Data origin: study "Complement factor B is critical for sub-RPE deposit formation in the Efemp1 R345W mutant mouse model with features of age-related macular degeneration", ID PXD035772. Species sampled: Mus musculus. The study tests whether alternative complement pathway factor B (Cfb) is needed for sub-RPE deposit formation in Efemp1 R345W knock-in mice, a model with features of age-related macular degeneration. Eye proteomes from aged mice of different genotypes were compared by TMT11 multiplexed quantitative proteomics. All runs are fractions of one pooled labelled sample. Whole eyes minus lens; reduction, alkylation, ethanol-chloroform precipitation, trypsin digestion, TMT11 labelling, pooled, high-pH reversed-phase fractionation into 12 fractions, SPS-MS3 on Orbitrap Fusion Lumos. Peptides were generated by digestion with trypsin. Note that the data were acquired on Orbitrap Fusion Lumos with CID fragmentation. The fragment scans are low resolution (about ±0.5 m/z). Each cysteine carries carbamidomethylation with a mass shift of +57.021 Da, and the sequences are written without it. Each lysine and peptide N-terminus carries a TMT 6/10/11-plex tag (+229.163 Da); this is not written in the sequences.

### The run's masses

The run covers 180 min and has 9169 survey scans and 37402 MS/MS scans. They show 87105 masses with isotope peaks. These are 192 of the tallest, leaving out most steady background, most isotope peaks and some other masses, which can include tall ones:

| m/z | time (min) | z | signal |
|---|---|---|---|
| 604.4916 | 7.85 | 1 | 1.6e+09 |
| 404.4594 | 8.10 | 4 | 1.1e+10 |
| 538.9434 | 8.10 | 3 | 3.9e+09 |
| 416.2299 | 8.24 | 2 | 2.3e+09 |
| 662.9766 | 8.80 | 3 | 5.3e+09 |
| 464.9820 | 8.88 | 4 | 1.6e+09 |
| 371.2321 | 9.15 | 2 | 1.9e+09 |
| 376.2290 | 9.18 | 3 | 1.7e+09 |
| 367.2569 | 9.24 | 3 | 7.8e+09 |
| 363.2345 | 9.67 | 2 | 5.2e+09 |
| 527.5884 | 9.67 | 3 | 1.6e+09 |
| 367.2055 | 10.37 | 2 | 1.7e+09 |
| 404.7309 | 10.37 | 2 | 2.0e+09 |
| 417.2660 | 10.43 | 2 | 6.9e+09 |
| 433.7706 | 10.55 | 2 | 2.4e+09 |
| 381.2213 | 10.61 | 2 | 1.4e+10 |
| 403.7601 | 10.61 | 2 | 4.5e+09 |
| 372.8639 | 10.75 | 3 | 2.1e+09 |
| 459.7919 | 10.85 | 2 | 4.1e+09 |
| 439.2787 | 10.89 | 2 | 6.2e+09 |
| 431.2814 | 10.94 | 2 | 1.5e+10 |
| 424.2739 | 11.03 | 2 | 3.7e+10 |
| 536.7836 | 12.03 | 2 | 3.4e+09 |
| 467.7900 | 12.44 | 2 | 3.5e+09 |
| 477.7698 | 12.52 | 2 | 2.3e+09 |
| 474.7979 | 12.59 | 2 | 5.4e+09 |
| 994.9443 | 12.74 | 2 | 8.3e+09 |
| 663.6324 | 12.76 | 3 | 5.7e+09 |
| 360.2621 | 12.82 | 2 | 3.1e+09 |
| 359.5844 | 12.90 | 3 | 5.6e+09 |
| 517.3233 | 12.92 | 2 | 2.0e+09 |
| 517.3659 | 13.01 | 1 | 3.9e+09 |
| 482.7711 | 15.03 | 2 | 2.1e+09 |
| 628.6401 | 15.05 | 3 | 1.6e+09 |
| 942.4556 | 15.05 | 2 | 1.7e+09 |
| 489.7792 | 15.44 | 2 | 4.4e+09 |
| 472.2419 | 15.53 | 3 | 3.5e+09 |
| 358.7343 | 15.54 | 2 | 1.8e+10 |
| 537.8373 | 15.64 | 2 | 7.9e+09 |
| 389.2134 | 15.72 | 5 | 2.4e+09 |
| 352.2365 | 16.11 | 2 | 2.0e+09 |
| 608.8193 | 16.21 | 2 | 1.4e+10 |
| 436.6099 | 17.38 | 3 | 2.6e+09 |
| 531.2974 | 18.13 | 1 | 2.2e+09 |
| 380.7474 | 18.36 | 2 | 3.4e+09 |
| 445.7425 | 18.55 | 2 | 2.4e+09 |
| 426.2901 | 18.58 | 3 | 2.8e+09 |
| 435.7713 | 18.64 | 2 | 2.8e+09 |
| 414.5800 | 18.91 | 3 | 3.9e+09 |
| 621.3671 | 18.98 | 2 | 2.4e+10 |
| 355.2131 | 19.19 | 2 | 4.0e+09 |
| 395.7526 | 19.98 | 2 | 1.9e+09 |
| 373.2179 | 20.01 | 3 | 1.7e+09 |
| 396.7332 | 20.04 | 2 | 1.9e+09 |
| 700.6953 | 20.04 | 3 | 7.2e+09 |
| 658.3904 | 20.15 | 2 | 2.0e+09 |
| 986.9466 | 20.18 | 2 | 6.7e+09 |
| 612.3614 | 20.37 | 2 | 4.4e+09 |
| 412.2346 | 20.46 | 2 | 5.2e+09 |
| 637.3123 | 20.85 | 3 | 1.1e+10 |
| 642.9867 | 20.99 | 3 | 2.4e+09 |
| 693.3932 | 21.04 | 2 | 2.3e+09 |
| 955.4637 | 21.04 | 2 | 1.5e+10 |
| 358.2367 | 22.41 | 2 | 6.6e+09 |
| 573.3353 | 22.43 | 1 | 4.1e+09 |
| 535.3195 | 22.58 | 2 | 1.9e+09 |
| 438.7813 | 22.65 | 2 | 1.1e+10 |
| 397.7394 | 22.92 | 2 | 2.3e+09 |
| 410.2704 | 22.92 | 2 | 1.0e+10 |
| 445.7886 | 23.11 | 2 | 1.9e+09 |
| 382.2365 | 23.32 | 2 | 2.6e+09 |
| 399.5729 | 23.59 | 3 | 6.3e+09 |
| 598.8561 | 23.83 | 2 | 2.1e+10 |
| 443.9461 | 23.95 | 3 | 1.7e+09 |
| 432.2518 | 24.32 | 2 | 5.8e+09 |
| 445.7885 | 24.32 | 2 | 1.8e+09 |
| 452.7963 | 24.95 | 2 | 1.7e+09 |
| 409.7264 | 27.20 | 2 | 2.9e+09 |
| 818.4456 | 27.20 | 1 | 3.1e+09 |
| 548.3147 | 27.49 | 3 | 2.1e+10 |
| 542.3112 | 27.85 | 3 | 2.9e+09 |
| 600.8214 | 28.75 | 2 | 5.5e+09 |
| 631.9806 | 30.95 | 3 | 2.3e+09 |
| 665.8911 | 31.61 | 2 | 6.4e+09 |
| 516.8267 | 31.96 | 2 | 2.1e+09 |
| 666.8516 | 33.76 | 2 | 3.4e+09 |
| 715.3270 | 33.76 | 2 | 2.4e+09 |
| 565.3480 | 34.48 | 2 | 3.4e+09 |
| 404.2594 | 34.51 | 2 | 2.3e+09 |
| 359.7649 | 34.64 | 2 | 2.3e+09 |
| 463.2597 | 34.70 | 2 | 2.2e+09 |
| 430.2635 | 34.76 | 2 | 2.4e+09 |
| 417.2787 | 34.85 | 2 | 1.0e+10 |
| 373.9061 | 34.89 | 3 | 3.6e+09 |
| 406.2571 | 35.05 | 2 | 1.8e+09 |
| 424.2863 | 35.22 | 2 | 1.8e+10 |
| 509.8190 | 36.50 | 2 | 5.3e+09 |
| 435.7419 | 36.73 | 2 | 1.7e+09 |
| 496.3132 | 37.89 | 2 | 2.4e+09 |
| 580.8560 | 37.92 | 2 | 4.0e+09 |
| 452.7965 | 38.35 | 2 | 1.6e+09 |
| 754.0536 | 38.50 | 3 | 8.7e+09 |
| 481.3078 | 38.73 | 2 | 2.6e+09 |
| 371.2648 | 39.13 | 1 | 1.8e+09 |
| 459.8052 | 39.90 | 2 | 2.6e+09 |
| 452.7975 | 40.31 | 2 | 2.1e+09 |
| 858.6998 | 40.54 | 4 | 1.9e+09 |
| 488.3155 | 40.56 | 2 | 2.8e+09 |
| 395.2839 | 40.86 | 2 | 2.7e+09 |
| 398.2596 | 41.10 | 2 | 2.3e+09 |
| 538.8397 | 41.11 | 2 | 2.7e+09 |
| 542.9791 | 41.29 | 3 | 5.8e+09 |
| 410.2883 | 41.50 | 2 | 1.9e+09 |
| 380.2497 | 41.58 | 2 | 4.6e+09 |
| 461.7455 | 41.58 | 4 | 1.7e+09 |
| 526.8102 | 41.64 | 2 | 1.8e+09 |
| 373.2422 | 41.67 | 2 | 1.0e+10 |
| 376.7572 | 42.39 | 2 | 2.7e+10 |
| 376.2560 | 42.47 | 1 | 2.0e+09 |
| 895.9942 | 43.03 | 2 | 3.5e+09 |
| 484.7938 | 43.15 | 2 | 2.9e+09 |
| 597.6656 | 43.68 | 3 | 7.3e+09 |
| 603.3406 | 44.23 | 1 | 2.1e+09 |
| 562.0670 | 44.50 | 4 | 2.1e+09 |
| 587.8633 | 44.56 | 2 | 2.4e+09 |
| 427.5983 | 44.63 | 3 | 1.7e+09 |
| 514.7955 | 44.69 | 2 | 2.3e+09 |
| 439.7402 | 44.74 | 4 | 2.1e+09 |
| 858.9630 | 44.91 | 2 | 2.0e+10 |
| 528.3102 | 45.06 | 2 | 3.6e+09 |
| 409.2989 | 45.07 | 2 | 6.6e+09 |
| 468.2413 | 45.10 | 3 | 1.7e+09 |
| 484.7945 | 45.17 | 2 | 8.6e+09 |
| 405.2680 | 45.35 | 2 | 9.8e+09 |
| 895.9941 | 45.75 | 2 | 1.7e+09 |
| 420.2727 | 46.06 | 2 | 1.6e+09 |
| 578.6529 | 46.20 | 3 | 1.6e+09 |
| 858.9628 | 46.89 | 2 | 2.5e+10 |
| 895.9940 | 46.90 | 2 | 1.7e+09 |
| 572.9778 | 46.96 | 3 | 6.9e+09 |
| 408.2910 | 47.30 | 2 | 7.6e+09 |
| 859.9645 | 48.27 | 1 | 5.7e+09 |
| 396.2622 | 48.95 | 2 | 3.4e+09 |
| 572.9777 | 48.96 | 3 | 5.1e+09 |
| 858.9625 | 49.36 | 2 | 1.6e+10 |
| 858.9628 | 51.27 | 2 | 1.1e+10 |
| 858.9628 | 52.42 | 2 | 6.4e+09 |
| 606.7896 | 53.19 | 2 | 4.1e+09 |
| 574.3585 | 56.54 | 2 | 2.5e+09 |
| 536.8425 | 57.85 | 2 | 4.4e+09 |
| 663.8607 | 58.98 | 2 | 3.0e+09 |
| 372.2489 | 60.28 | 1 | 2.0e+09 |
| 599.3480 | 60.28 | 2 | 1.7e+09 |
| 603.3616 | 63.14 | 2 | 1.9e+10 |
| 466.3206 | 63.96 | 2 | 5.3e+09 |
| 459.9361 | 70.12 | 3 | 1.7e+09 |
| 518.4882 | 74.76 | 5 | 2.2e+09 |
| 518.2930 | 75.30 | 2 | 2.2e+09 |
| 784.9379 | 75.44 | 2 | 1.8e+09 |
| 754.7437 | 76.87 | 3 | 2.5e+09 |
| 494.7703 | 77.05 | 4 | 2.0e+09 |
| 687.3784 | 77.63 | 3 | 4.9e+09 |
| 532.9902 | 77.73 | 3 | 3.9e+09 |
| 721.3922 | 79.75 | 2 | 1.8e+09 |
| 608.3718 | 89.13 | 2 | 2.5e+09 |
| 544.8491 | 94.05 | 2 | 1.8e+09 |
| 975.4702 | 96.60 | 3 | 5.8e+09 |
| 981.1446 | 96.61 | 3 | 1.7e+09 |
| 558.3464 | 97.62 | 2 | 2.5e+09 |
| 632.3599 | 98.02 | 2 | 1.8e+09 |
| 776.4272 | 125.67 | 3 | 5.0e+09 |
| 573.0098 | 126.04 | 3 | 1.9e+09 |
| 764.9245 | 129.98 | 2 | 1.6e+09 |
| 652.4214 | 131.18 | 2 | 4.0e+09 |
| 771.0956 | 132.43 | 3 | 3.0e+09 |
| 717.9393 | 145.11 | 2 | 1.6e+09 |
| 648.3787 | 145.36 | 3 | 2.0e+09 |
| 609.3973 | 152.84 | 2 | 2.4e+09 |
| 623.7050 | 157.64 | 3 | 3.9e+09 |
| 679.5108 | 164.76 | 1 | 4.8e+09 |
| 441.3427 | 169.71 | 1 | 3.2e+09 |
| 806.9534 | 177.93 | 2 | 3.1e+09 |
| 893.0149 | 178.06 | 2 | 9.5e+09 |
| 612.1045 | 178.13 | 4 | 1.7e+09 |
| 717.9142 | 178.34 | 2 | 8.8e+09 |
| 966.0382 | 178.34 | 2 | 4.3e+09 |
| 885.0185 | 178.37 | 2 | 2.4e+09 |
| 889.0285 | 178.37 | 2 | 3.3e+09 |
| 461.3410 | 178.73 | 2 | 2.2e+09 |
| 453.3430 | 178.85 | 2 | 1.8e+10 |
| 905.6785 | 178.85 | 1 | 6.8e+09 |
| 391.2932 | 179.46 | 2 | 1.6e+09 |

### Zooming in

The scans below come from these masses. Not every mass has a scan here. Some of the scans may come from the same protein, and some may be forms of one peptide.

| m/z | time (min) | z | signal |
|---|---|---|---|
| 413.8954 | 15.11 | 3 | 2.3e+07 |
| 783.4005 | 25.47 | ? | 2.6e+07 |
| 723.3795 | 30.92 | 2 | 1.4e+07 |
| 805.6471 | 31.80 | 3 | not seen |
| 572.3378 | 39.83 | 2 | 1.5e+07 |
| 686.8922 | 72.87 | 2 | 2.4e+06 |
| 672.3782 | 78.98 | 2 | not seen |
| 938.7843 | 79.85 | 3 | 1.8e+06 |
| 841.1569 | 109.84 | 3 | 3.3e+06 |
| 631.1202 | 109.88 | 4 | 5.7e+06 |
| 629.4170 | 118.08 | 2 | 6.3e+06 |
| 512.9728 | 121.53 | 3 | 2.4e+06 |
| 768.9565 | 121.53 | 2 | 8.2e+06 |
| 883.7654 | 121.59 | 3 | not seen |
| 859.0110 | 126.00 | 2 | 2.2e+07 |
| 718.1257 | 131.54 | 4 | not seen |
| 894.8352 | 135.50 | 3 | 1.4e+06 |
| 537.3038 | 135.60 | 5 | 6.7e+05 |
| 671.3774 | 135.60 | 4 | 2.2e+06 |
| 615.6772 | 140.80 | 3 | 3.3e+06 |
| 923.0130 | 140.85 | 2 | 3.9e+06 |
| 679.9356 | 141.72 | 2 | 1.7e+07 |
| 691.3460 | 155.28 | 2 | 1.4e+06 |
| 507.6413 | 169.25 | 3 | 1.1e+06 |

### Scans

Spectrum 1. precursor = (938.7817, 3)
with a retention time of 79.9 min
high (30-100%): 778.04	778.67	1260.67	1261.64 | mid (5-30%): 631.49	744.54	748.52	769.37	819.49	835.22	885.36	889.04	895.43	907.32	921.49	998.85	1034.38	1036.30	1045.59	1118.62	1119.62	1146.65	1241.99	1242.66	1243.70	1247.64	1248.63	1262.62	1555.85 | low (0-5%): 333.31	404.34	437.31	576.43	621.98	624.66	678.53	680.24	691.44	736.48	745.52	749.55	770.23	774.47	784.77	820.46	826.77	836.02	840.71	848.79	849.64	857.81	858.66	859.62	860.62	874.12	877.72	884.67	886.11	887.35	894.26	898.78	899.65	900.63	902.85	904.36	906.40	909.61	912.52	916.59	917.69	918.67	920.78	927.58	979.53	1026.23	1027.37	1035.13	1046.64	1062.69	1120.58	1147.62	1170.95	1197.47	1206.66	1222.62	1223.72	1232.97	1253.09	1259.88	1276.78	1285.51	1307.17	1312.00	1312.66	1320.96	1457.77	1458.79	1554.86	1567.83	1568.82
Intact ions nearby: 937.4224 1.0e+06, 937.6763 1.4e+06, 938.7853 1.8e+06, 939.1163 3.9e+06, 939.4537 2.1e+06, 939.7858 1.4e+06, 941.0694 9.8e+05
What each peak is:
333.31  y3
404.34  y4
576.43  y6
691.44  y7
748.52  y8
819.49  y9
1118.62  y12
1247.64  y13
1457.77  y15
1554.86  y16
778.04  y16^2
835.22  y17^2
631.49  b4
744.54  b5
859.62  b6
916.59  b7
1045.59  b8
1146.65  b9
1260.67  b10
1567.83  b13
1034.38  b18^2
1242.66  b10-H2O
769.37  y16-NH3^2 or y16-H2O^2
745.52  b5+i
749.55  y8+i
820.46  y9+i
860.62  b6+i
1046.64  b8+i
1119.62  y12+i
1248.63  y13+i
1261.64  b10+i
1458.79  y15+i
1568.82  b13+i
Suggested sequence: SEGQLN(deam)GETNPPIEGNQAGDTAASAR 90%
Source protein: Protein SON (Son, Q9QX47)

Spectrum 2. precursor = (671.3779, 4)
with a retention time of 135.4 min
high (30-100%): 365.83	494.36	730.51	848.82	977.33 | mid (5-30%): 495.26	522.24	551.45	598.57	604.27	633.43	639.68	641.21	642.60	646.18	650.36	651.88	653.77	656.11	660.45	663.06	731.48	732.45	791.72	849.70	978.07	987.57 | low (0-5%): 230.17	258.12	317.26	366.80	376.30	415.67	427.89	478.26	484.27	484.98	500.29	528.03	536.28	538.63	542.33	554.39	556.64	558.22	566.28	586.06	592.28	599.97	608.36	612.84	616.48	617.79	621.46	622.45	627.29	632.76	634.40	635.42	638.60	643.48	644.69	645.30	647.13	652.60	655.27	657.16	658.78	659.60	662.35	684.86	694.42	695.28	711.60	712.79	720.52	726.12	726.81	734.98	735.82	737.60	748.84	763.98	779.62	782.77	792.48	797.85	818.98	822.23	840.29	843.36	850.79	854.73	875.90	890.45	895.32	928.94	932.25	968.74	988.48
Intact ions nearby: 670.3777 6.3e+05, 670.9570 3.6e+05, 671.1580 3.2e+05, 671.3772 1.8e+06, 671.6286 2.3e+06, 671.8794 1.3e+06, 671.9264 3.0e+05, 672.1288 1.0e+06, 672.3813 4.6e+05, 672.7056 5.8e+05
What each peak is:
376.30  y1
536.28  y2
633.43  y3
730.51  y4
365.83  y4^2
987.57  y6
494.36  y6^2
551.45  y7^2
641.21  b8^2
791.72  b11^2
848.82  b12^2
977.33  b14^2
634.40  y3+i
731.48  y4+i
988.48  y6+i
Suggested sequence: KLEPSGPISTINPCPPCK 99%
Source protein: MAb 110 heavy chain (HC, A0A0F7QZE4)

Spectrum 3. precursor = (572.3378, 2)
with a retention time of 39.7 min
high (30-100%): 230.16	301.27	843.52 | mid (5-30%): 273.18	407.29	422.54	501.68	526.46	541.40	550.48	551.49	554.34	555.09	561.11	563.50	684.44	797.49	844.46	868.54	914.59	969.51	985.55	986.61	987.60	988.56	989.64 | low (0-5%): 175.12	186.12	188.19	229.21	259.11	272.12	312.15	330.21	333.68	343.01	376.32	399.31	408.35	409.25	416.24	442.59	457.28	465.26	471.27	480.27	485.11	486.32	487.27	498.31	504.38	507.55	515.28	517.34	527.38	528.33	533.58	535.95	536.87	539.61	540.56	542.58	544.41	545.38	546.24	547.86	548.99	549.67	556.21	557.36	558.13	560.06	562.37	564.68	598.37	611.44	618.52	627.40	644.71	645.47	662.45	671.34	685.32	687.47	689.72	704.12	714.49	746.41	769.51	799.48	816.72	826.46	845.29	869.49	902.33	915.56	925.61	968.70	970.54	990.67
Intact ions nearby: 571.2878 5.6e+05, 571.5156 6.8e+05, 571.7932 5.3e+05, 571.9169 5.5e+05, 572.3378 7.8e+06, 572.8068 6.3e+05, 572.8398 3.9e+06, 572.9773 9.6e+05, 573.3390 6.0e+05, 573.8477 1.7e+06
What each peak is:
175.12  y1
517.34  y5
746.41  y8
843.52  y9
301.27  b1
526.46  b4
627.40  b5
684.44  b6
797.49  b7
868.54  b8
969.51  b9
330.21  y3-NH3
671.34  y7-H2O
826.46  y9-NH3
273.18  a1
769.51  a7
563.50  precursor-H2O^2
527.38  b4+i
685.32  b6+i
844.46  y9+i
869.49  b8+i
970.54  b9+i
Suggested sequence: APGATGLATR 99%
Source protein: HCLS1-binding protein 3 (Hs1bp3, Q3TC93)

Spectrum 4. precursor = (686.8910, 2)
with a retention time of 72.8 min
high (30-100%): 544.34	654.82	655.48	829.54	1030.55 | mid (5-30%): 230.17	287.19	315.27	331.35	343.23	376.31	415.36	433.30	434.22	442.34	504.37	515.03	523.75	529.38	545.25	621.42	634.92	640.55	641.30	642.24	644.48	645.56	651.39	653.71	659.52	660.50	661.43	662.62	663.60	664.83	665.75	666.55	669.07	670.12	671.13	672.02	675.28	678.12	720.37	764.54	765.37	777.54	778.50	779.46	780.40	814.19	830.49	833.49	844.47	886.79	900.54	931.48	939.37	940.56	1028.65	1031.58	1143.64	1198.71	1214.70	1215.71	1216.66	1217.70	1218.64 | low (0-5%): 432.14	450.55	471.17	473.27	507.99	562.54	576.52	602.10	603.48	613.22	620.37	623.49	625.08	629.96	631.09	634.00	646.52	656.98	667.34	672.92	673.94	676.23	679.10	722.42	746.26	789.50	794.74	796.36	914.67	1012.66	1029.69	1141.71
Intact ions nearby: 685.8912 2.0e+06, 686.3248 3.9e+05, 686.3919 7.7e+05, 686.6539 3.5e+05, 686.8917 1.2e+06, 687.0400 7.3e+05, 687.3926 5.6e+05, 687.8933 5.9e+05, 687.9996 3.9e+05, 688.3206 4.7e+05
What each peak is:
473.27  y4
544.34  y5
659.52  y6
844.47  y8
931.48  y9
1030.55  y10
343.23  b1
442.34  b2
529.38  b3
829.54  b6
900.54  b7
1028.65  b8
1141.71  b9
1198.71  b10
315.27  a1
678.12  precursor-H2O^2
545.25  y5+i
830.49  b6+i
1029.69  b8+i
1031.58  y10+i
Suggested sequence: IVSGQDAQLGR 99%
Source protein: Serine protease 32 (Prss32, E9Q409)

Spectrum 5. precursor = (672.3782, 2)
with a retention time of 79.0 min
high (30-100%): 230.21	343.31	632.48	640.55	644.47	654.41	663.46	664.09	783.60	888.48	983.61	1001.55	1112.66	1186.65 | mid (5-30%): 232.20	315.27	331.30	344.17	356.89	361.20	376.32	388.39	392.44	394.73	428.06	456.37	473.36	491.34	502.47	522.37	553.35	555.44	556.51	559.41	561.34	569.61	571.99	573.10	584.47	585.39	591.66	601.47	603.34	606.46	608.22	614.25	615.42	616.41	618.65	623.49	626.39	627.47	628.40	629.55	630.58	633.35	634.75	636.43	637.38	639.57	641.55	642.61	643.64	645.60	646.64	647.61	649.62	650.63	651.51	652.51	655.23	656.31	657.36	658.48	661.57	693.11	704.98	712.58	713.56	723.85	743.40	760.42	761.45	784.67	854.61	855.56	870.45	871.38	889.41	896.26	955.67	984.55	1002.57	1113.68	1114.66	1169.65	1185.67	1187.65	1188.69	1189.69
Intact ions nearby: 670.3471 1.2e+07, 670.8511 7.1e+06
What each peak is:
232.20  y2
361.20  y3
561.34  y5
632.48  y6
760.42  y7
888.48  y8
1001.55  y9
343.31  b1
456.37  b2
584.47  b3
712.58  b4
783.60  b5
854.61  b6
983.61  b7
1112.66  b8
1169.65  b9
614.25  y6-H2O
743.40  y7-NH3
870.45  y8-H2O
315.27  a1
556.51  a3
955.67  a7
663.46  precursor-H2O^2
585.39  b3+i
633.35  y6+i
713.56  b4+i
761.45  y7+i
784.67  b5+i
855.56  b6+i
889.41  y8+i
1002.57  y9+i
1113.68  b8+i
Suggested sequence: ILQQAAEEGR 99%
Source protein: Necdin (Ndn, P25233)

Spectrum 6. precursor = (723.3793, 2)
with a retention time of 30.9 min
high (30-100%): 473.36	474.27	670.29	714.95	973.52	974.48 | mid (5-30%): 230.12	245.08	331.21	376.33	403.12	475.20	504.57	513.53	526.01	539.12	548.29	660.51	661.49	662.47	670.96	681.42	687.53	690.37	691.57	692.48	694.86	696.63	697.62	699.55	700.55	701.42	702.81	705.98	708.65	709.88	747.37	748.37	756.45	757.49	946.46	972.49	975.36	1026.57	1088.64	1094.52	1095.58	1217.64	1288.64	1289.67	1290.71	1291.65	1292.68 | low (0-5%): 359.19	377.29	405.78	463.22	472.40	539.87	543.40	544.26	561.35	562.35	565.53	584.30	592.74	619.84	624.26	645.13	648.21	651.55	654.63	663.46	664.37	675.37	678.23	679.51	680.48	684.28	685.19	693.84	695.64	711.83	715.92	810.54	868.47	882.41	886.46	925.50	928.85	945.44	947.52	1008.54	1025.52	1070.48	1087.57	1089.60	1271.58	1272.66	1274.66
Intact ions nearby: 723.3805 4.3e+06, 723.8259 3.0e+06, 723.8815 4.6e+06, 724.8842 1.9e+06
What each peak is:
376.33  y1
473.36  y2
699.55  y4
756.45  y5
972.49  y7
1087.57  y8
359.19  b1
561.35  b3
690.37  b4
747.37  b5
973.52  b7
1070.48  b8
681.42  y4-H2O
868.47  y6-NH3
331.21  a1
945.44  a7
Suggested sequence: EDSEGPEPK 99%
Source protein: ADP-ribose glycohydrolase MACROD2 (Macrod2, Q3UYG8)

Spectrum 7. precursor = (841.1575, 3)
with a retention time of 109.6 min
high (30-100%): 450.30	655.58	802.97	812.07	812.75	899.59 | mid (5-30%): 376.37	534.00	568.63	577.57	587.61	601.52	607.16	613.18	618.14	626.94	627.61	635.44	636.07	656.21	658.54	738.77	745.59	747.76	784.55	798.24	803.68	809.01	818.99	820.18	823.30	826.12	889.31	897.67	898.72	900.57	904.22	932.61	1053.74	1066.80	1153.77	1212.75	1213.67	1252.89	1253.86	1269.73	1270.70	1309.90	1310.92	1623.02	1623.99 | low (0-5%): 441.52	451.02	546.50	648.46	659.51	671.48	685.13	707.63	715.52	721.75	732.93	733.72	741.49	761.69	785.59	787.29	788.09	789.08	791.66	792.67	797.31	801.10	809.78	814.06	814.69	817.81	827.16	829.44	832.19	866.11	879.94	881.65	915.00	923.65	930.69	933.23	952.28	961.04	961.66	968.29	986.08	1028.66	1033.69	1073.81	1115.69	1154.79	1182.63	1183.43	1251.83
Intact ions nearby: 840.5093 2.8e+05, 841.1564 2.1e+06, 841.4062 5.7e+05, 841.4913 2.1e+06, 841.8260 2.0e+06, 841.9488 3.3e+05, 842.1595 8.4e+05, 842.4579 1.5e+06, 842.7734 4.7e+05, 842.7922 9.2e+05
What each peak is:
376.37  y1
601.52  y3
658.54  y4
745.59  y5
899.59  y7
1028.66  y8
1115.69  y9
1212.75  y10
607.16  y10^2
1269.73  y11
635.44  y11^2
685.13  y12^2
812.75  y15^2
968.29  y18^2
587.61  b1
898.72  b4
1066.80  b6
1153.77  b7
577.57  b7^2
1252.89  b8
1309.90  b9
655.58  b9^2
747.76  b11^2
1623.02  b12
812.07  b12^2
932.61  b15^2
1073.81  b18^2
784.55  y6-H2O
568.63  b7-H2O^2
618.14  b8-H2O^2
802.97  b12-H2O^2
450.30  y7^2 or b4^2
659.51  y4+i
900.57  y7+i
1154.79  b7+i
1213.67  y10+i
1253.86  b8+i
1270.70  y11+i
1310.92  b9+i
Suggested sequence: KPTLPASVGPSEPGSGPQK 99%
Source protein: HCLS1-binding protein 3 (Hs1bp3, Q3TC93)

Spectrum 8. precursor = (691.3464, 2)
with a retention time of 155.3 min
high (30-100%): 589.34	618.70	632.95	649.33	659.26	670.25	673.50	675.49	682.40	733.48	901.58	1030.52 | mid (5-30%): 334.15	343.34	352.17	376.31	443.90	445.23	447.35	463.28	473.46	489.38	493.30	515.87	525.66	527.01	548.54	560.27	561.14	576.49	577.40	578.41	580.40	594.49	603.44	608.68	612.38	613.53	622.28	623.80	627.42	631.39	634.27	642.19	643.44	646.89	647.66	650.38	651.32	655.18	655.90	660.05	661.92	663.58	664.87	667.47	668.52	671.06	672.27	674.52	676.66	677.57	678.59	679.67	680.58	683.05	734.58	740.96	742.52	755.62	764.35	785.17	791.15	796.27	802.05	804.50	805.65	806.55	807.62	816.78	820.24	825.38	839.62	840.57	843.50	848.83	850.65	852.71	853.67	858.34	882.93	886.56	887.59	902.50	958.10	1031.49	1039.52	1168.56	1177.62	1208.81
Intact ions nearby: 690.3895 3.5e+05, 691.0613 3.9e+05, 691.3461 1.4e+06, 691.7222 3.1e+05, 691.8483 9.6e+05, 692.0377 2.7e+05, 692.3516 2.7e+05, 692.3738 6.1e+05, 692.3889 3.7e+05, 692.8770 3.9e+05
What each peak is:
352.17  y3
649.33  y6
764.35  y7
1039.52  y9
343.34  b1
733.48  b4
901.58  b6
1030.52  b7
1177.62  b8
334.15  y3-H2O
463.28  y4-H2O
631.39  y6-H2O
682.40  precursor-H2O^2
650.38  y6+i
734.58  b4+i
902.50  b6+i
1031.49  b7+i
Suggested sequence: IQFDPAEM(ox)SV 99%
Source protein: Antiviral innate immune response receptor RIG-I (Rigi, Q6Q899)

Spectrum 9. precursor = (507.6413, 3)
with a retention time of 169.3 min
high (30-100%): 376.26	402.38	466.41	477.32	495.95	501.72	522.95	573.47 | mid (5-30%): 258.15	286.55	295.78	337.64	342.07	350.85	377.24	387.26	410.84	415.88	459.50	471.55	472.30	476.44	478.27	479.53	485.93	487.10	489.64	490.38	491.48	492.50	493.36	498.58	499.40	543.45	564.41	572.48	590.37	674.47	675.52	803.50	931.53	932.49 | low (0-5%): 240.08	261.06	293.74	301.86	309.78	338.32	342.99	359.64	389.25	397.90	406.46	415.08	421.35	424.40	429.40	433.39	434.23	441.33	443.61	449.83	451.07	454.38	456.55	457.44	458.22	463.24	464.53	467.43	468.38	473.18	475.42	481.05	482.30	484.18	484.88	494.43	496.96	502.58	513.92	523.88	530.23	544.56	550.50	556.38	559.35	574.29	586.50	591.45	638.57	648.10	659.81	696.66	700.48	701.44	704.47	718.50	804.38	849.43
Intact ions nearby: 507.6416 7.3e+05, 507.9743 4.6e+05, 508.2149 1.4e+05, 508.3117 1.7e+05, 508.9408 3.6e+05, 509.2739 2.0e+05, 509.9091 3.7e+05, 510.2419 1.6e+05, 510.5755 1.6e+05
What each peak is:
376.26  y1
477.32  y2
590.37  y3
718.50  y4
489.64  y6^2
543.45  b3
674.47  b4
803.50  b5
931.53  b6
466.41  b6^2
522.95  b7^2
573.47  b8^2
572.48  y3-H2O
350.85  y4-H2O^2
402.38  b5^2 or a2
501.72  precursor-H2O^3
377.24  y1+i
478.27  y2+i
544.56  b3+i
591.45  y3+i
675.52  b4+i
804.38  b5+i
932.49  b6+i
Suggested sequence: VTLMEQLTK 99%
Source protein: Glucose 1,6-bisphosphate synthase (Pgm2l1, Q8CAA7)

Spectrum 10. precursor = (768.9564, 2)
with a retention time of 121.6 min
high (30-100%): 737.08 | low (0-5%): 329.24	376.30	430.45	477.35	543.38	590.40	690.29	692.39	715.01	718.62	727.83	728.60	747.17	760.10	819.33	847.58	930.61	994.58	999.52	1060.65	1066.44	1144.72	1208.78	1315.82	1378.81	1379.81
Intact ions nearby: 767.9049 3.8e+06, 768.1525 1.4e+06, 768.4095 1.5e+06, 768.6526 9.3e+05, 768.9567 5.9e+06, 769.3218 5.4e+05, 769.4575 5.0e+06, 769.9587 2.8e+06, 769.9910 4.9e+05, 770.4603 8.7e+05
Relative to scan 9, this peptide measures about 16.00 Da heavier. Shared peaks include that scan's y1, y2 and y3.
What each peak is:
376.30  y1
477.35  y2
590.40  y3
1208.78  y8
1060.65  b7
Suggested sequence: VTLM(ox)EQLTK 90%
Source protein: Glucose 1,6-bisphosphate synthase (Pgm2l1, Q8CAA7)

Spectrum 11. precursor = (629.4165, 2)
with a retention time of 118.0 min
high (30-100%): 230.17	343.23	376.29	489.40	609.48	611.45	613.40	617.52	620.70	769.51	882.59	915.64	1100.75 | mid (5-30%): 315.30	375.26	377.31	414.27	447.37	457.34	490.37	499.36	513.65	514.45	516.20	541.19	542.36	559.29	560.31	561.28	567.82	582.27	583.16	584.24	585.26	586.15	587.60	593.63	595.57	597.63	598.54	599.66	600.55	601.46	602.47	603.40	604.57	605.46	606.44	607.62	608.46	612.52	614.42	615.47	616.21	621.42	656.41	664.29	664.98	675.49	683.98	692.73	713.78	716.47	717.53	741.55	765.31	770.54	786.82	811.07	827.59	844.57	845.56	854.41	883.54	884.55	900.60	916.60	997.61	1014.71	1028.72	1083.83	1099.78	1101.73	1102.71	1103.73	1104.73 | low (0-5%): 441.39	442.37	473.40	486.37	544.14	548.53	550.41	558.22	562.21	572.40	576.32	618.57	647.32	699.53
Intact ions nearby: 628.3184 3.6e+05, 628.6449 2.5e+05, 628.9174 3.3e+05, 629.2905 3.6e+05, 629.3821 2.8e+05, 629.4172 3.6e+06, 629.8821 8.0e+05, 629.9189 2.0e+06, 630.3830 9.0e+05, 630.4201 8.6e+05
What each peak is:
376.29  y1
489.40  y2
602.47  y3
716.47  y4
844.57  y5
915.64  y6
343.23  b1
414.27  b2
542.36  b3
656.41  b4
769.51  b5
882.59  b6
699.53  y4-NH3
315.30  a1
514.45  a3
741.55  a5
620.70  precursor-H2O^2
377.31  y1+i
490.37  y2+i
603.40  y3+i
717.53  y4+i
770.54  b5+i
845.56  y5+i
883.54  b6+i
916.60  y6+i
Suggested sequence: IAQNIIK 50%; or LAQNLLK 50%
Source protein: Leucine-rich repeat-containing protein 23 (Lrrc23, O35125) (or a close relative)

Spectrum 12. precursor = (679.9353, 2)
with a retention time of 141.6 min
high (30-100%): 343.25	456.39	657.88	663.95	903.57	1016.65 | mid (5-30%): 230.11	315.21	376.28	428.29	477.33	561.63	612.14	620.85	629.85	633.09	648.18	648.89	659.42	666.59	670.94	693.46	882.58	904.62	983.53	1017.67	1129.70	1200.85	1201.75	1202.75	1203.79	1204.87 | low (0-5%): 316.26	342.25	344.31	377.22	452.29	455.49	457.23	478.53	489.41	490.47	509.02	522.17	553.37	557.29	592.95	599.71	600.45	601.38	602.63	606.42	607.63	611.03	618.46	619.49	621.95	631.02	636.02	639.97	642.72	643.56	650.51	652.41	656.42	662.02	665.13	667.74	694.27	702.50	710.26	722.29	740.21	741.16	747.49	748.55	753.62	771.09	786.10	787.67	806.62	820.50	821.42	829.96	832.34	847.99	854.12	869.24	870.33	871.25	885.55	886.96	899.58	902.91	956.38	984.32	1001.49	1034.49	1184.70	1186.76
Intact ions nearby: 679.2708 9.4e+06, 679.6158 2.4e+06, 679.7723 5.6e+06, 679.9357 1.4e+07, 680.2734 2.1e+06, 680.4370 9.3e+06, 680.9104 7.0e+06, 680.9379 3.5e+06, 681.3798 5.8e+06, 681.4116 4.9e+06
What each peak is:
376.28  y1
477.33  y2
606.42  y3
693.46  y4
806.62  y5
903.57  y6
452.29  y6^2
1016.65  y7
343.25  b1
456.39  b2
553.37  b3
666.59  b4
753.62  b5
882.58  b6
983.53  b7
885.55  y6-H2O
315.21  a1
428.29  a2
670.94  precursor-H2O^2
377.22  y1+i
457.23  b2+i
478.53  y2+i
667.74  b4+i
694.27  y4+i
904.62  y6+i
1017.67  y7+i
Suggested sequence: ILPISETK 99%
Source protein: Protein SON (Son, Q9QX47)

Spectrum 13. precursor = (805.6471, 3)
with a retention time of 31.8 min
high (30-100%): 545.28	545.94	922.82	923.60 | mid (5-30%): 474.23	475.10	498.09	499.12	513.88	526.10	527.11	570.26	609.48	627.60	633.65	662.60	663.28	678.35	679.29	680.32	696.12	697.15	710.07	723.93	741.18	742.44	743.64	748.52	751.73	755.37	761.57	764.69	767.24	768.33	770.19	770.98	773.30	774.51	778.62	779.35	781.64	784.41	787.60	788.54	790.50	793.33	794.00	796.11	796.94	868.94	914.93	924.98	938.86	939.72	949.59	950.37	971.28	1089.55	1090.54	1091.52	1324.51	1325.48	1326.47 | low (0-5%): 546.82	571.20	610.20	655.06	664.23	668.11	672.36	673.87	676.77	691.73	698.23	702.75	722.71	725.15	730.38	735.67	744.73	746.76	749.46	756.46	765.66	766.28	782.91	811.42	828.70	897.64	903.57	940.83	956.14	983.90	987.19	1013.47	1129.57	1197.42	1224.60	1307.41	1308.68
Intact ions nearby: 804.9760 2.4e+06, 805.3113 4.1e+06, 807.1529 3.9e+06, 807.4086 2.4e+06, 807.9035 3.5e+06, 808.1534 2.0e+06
What each peak is: nothing assigned
Suggested sequence: no confident match

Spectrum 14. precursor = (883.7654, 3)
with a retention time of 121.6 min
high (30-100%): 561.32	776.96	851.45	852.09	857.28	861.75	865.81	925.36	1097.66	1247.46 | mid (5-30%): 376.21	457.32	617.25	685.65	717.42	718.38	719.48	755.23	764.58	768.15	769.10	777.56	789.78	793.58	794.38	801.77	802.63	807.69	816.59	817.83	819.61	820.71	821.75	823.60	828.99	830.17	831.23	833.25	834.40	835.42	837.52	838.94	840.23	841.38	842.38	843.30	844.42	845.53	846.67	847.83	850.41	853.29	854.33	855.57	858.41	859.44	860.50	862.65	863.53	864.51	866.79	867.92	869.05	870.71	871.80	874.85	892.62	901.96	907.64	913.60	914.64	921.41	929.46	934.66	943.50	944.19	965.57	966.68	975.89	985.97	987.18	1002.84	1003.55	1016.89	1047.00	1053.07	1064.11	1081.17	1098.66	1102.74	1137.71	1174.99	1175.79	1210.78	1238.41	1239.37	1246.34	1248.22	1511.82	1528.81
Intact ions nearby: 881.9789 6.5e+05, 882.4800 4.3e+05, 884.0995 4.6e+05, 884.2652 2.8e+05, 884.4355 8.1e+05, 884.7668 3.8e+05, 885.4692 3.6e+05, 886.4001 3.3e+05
What each peak is:
376.21  y3
617.25  y5
1097.66  y9
1528.81  y13
985.97  y17^2
1174.99  y20^2
793.58  b5
561.32  b8^2
776.96  b12^2
943.50  b15^2
1016.89  b16^2
1081.17  b17^2
1137.71  b18^2
1238.41  b20^2
859.44  y7-H2O
934.66  y8 or b15-H2O^2
860.50  y7-H2O+i
1098.66  y9+i
Suggested sequence: ATNYNRGDQSTDYGIFQINSR 99%
Source protein: Lysozyme C-2 (Lyz2, P08905)

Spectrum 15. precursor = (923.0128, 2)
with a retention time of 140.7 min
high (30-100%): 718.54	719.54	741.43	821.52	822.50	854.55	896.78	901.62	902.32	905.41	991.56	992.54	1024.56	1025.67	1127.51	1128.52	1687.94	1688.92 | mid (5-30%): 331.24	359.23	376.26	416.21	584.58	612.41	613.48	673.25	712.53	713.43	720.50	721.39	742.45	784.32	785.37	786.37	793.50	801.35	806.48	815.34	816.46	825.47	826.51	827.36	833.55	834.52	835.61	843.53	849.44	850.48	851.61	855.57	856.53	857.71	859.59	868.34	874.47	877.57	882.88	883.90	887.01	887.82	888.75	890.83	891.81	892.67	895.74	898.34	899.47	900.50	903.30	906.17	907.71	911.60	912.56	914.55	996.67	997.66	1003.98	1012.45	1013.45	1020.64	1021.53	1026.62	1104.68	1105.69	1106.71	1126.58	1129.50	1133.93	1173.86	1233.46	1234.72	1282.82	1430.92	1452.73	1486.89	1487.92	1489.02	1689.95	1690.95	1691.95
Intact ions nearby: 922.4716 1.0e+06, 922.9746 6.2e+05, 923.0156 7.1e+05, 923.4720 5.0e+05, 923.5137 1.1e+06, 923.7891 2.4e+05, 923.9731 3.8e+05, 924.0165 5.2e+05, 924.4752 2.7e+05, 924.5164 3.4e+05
What each peak is:
376.26  y1
821.52  y5
991.56  y7
1104.68  y8
1486.89  y12
359.23  b1
416.21  b2
612.41  b4
741.43  b5
854.55  b6
911.60  b7
1024.56  b8
331.24  a1
613.48  b4+i
742.45  b5+i
822.50  y5+i
912.56  b7+i
Suggested sequence: EGPVEIGLPCSTK 90%
Source protein: Protein kinase C theta type (Prkcq, Q02111)

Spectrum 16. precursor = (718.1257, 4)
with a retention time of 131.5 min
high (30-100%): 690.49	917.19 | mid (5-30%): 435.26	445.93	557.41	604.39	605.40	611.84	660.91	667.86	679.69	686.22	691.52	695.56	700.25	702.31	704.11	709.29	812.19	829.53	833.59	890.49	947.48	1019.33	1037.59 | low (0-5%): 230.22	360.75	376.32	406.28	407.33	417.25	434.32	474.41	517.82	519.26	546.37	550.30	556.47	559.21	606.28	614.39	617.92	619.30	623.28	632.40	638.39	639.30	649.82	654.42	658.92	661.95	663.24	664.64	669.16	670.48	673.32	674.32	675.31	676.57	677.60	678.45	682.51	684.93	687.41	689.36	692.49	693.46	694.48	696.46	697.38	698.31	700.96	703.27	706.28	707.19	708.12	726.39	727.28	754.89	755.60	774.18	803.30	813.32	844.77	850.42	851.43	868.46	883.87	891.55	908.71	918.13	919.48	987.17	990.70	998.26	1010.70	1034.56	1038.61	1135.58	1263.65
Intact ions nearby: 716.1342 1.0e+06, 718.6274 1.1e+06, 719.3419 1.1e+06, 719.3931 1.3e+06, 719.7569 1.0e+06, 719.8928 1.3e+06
What each peak is:
638.39  y4
850.42  y6
812.19  y11^2
917.19  y13^2
611.84  y13^3
990.70  y14^2
1019.33  y15^2
557.41  b3
833.59  b5
890.49  b6
1037.59  b7
702.31  b4-H2O
703.27  b4-H2O+i
851.43  y6+i
891.55  b6+i
1038.61  b7+i
Suggested sequence: QAQYLGM(ox)PINGPFKPDHYRY 99%
Source protein: Adenosylhomocysteinase (Ahcy, P50247)

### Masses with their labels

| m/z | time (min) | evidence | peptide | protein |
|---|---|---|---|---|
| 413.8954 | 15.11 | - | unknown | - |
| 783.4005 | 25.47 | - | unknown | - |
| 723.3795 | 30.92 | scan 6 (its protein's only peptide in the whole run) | EDSEGPEPK | Macrod2 (rests on one peptide) |
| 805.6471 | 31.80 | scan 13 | unknown | - |
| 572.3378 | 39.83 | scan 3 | APGATGLATR | Hs1bp3 |
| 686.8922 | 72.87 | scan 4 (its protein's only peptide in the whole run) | IVSGQDAQLGR | Prss32 (rests on one peptide) |
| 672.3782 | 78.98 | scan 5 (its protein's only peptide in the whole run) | ILQQAAEEGR | Ndn (rests on one peptide) |
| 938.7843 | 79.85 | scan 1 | SEGQLN(deam)GETNPPIEGNQAGDTAASAR | Son |
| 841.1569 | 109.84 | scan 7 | KPTLPASVGPSEPGSGPQK | Hs1bp3 |
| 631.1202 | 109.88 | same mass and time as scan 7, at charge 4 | KPTLPASVGPSEPGSGPQK | Hs1bp3 |
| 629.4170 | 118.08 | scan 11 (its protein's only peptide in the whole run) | IAQNIIK (I or L uncertain) | Lrrc23 (or a close relative) (rests on one peptide) |
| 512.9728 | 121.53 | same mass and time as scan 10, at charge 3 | VTLM(ox)EQLTK | Pgm2l1 |
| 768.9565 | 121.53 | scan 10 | VTLM(ox)EQLTK | Pgm2l1 |
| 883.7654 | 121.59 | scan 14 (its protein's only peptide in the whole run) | ATNYNRGDQSTDYGIFQINSR | Lyz2 (rests on one peptide) |
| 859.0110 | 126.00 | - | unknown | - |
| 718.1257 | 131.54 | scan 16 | QAQYLGM(ox)PINGPFKPDHYRY | Ahcy |
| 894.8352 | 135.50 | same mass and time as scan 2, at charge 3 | KLEPSGPISTINPCPPCK | MAb 110 heavy chain (A0A0F7QZE4) |
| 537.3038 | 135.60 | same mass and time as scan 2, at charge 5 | KLEPSGPISTINPCPPCK | MAb 110 heavy chain (A0A0F7QZE4) |
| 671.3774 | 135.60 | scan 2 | KLEPSGPISTINPCPPCK | MAb 110 heavy chain (A0A0F7QZE4) |
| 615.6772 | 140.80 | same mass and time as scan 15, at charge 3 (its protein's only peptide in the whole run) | EGPVEIGLPCSTK | Prkcq (rests on one peptide) |
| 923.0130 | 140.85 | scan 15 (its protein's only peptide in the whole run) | EGPVEIGLPCSTK | Prkcq (rests on one peptide) |
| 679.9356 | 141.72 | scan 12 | ILPISETK | Son |
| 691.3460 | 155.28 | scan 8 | IQFDPAEM(ox)SV | Rigi |
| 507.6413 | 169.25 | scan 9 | VTLMEQLTK | Pgm2l1 |

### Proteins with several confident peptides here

- Scans 1 and 12: 2 peptides of Protein SON (Son, Q9QX47). These scans cover residues 29-54 and 1595-1602 of its 2444 residues.
- Scans 3 and 7: 2 peptides of HCLS1-binding protein 3 (Hs1bp3, Q3TC93). These scans cover residues 139-148 and 347-365 of its 395 residues.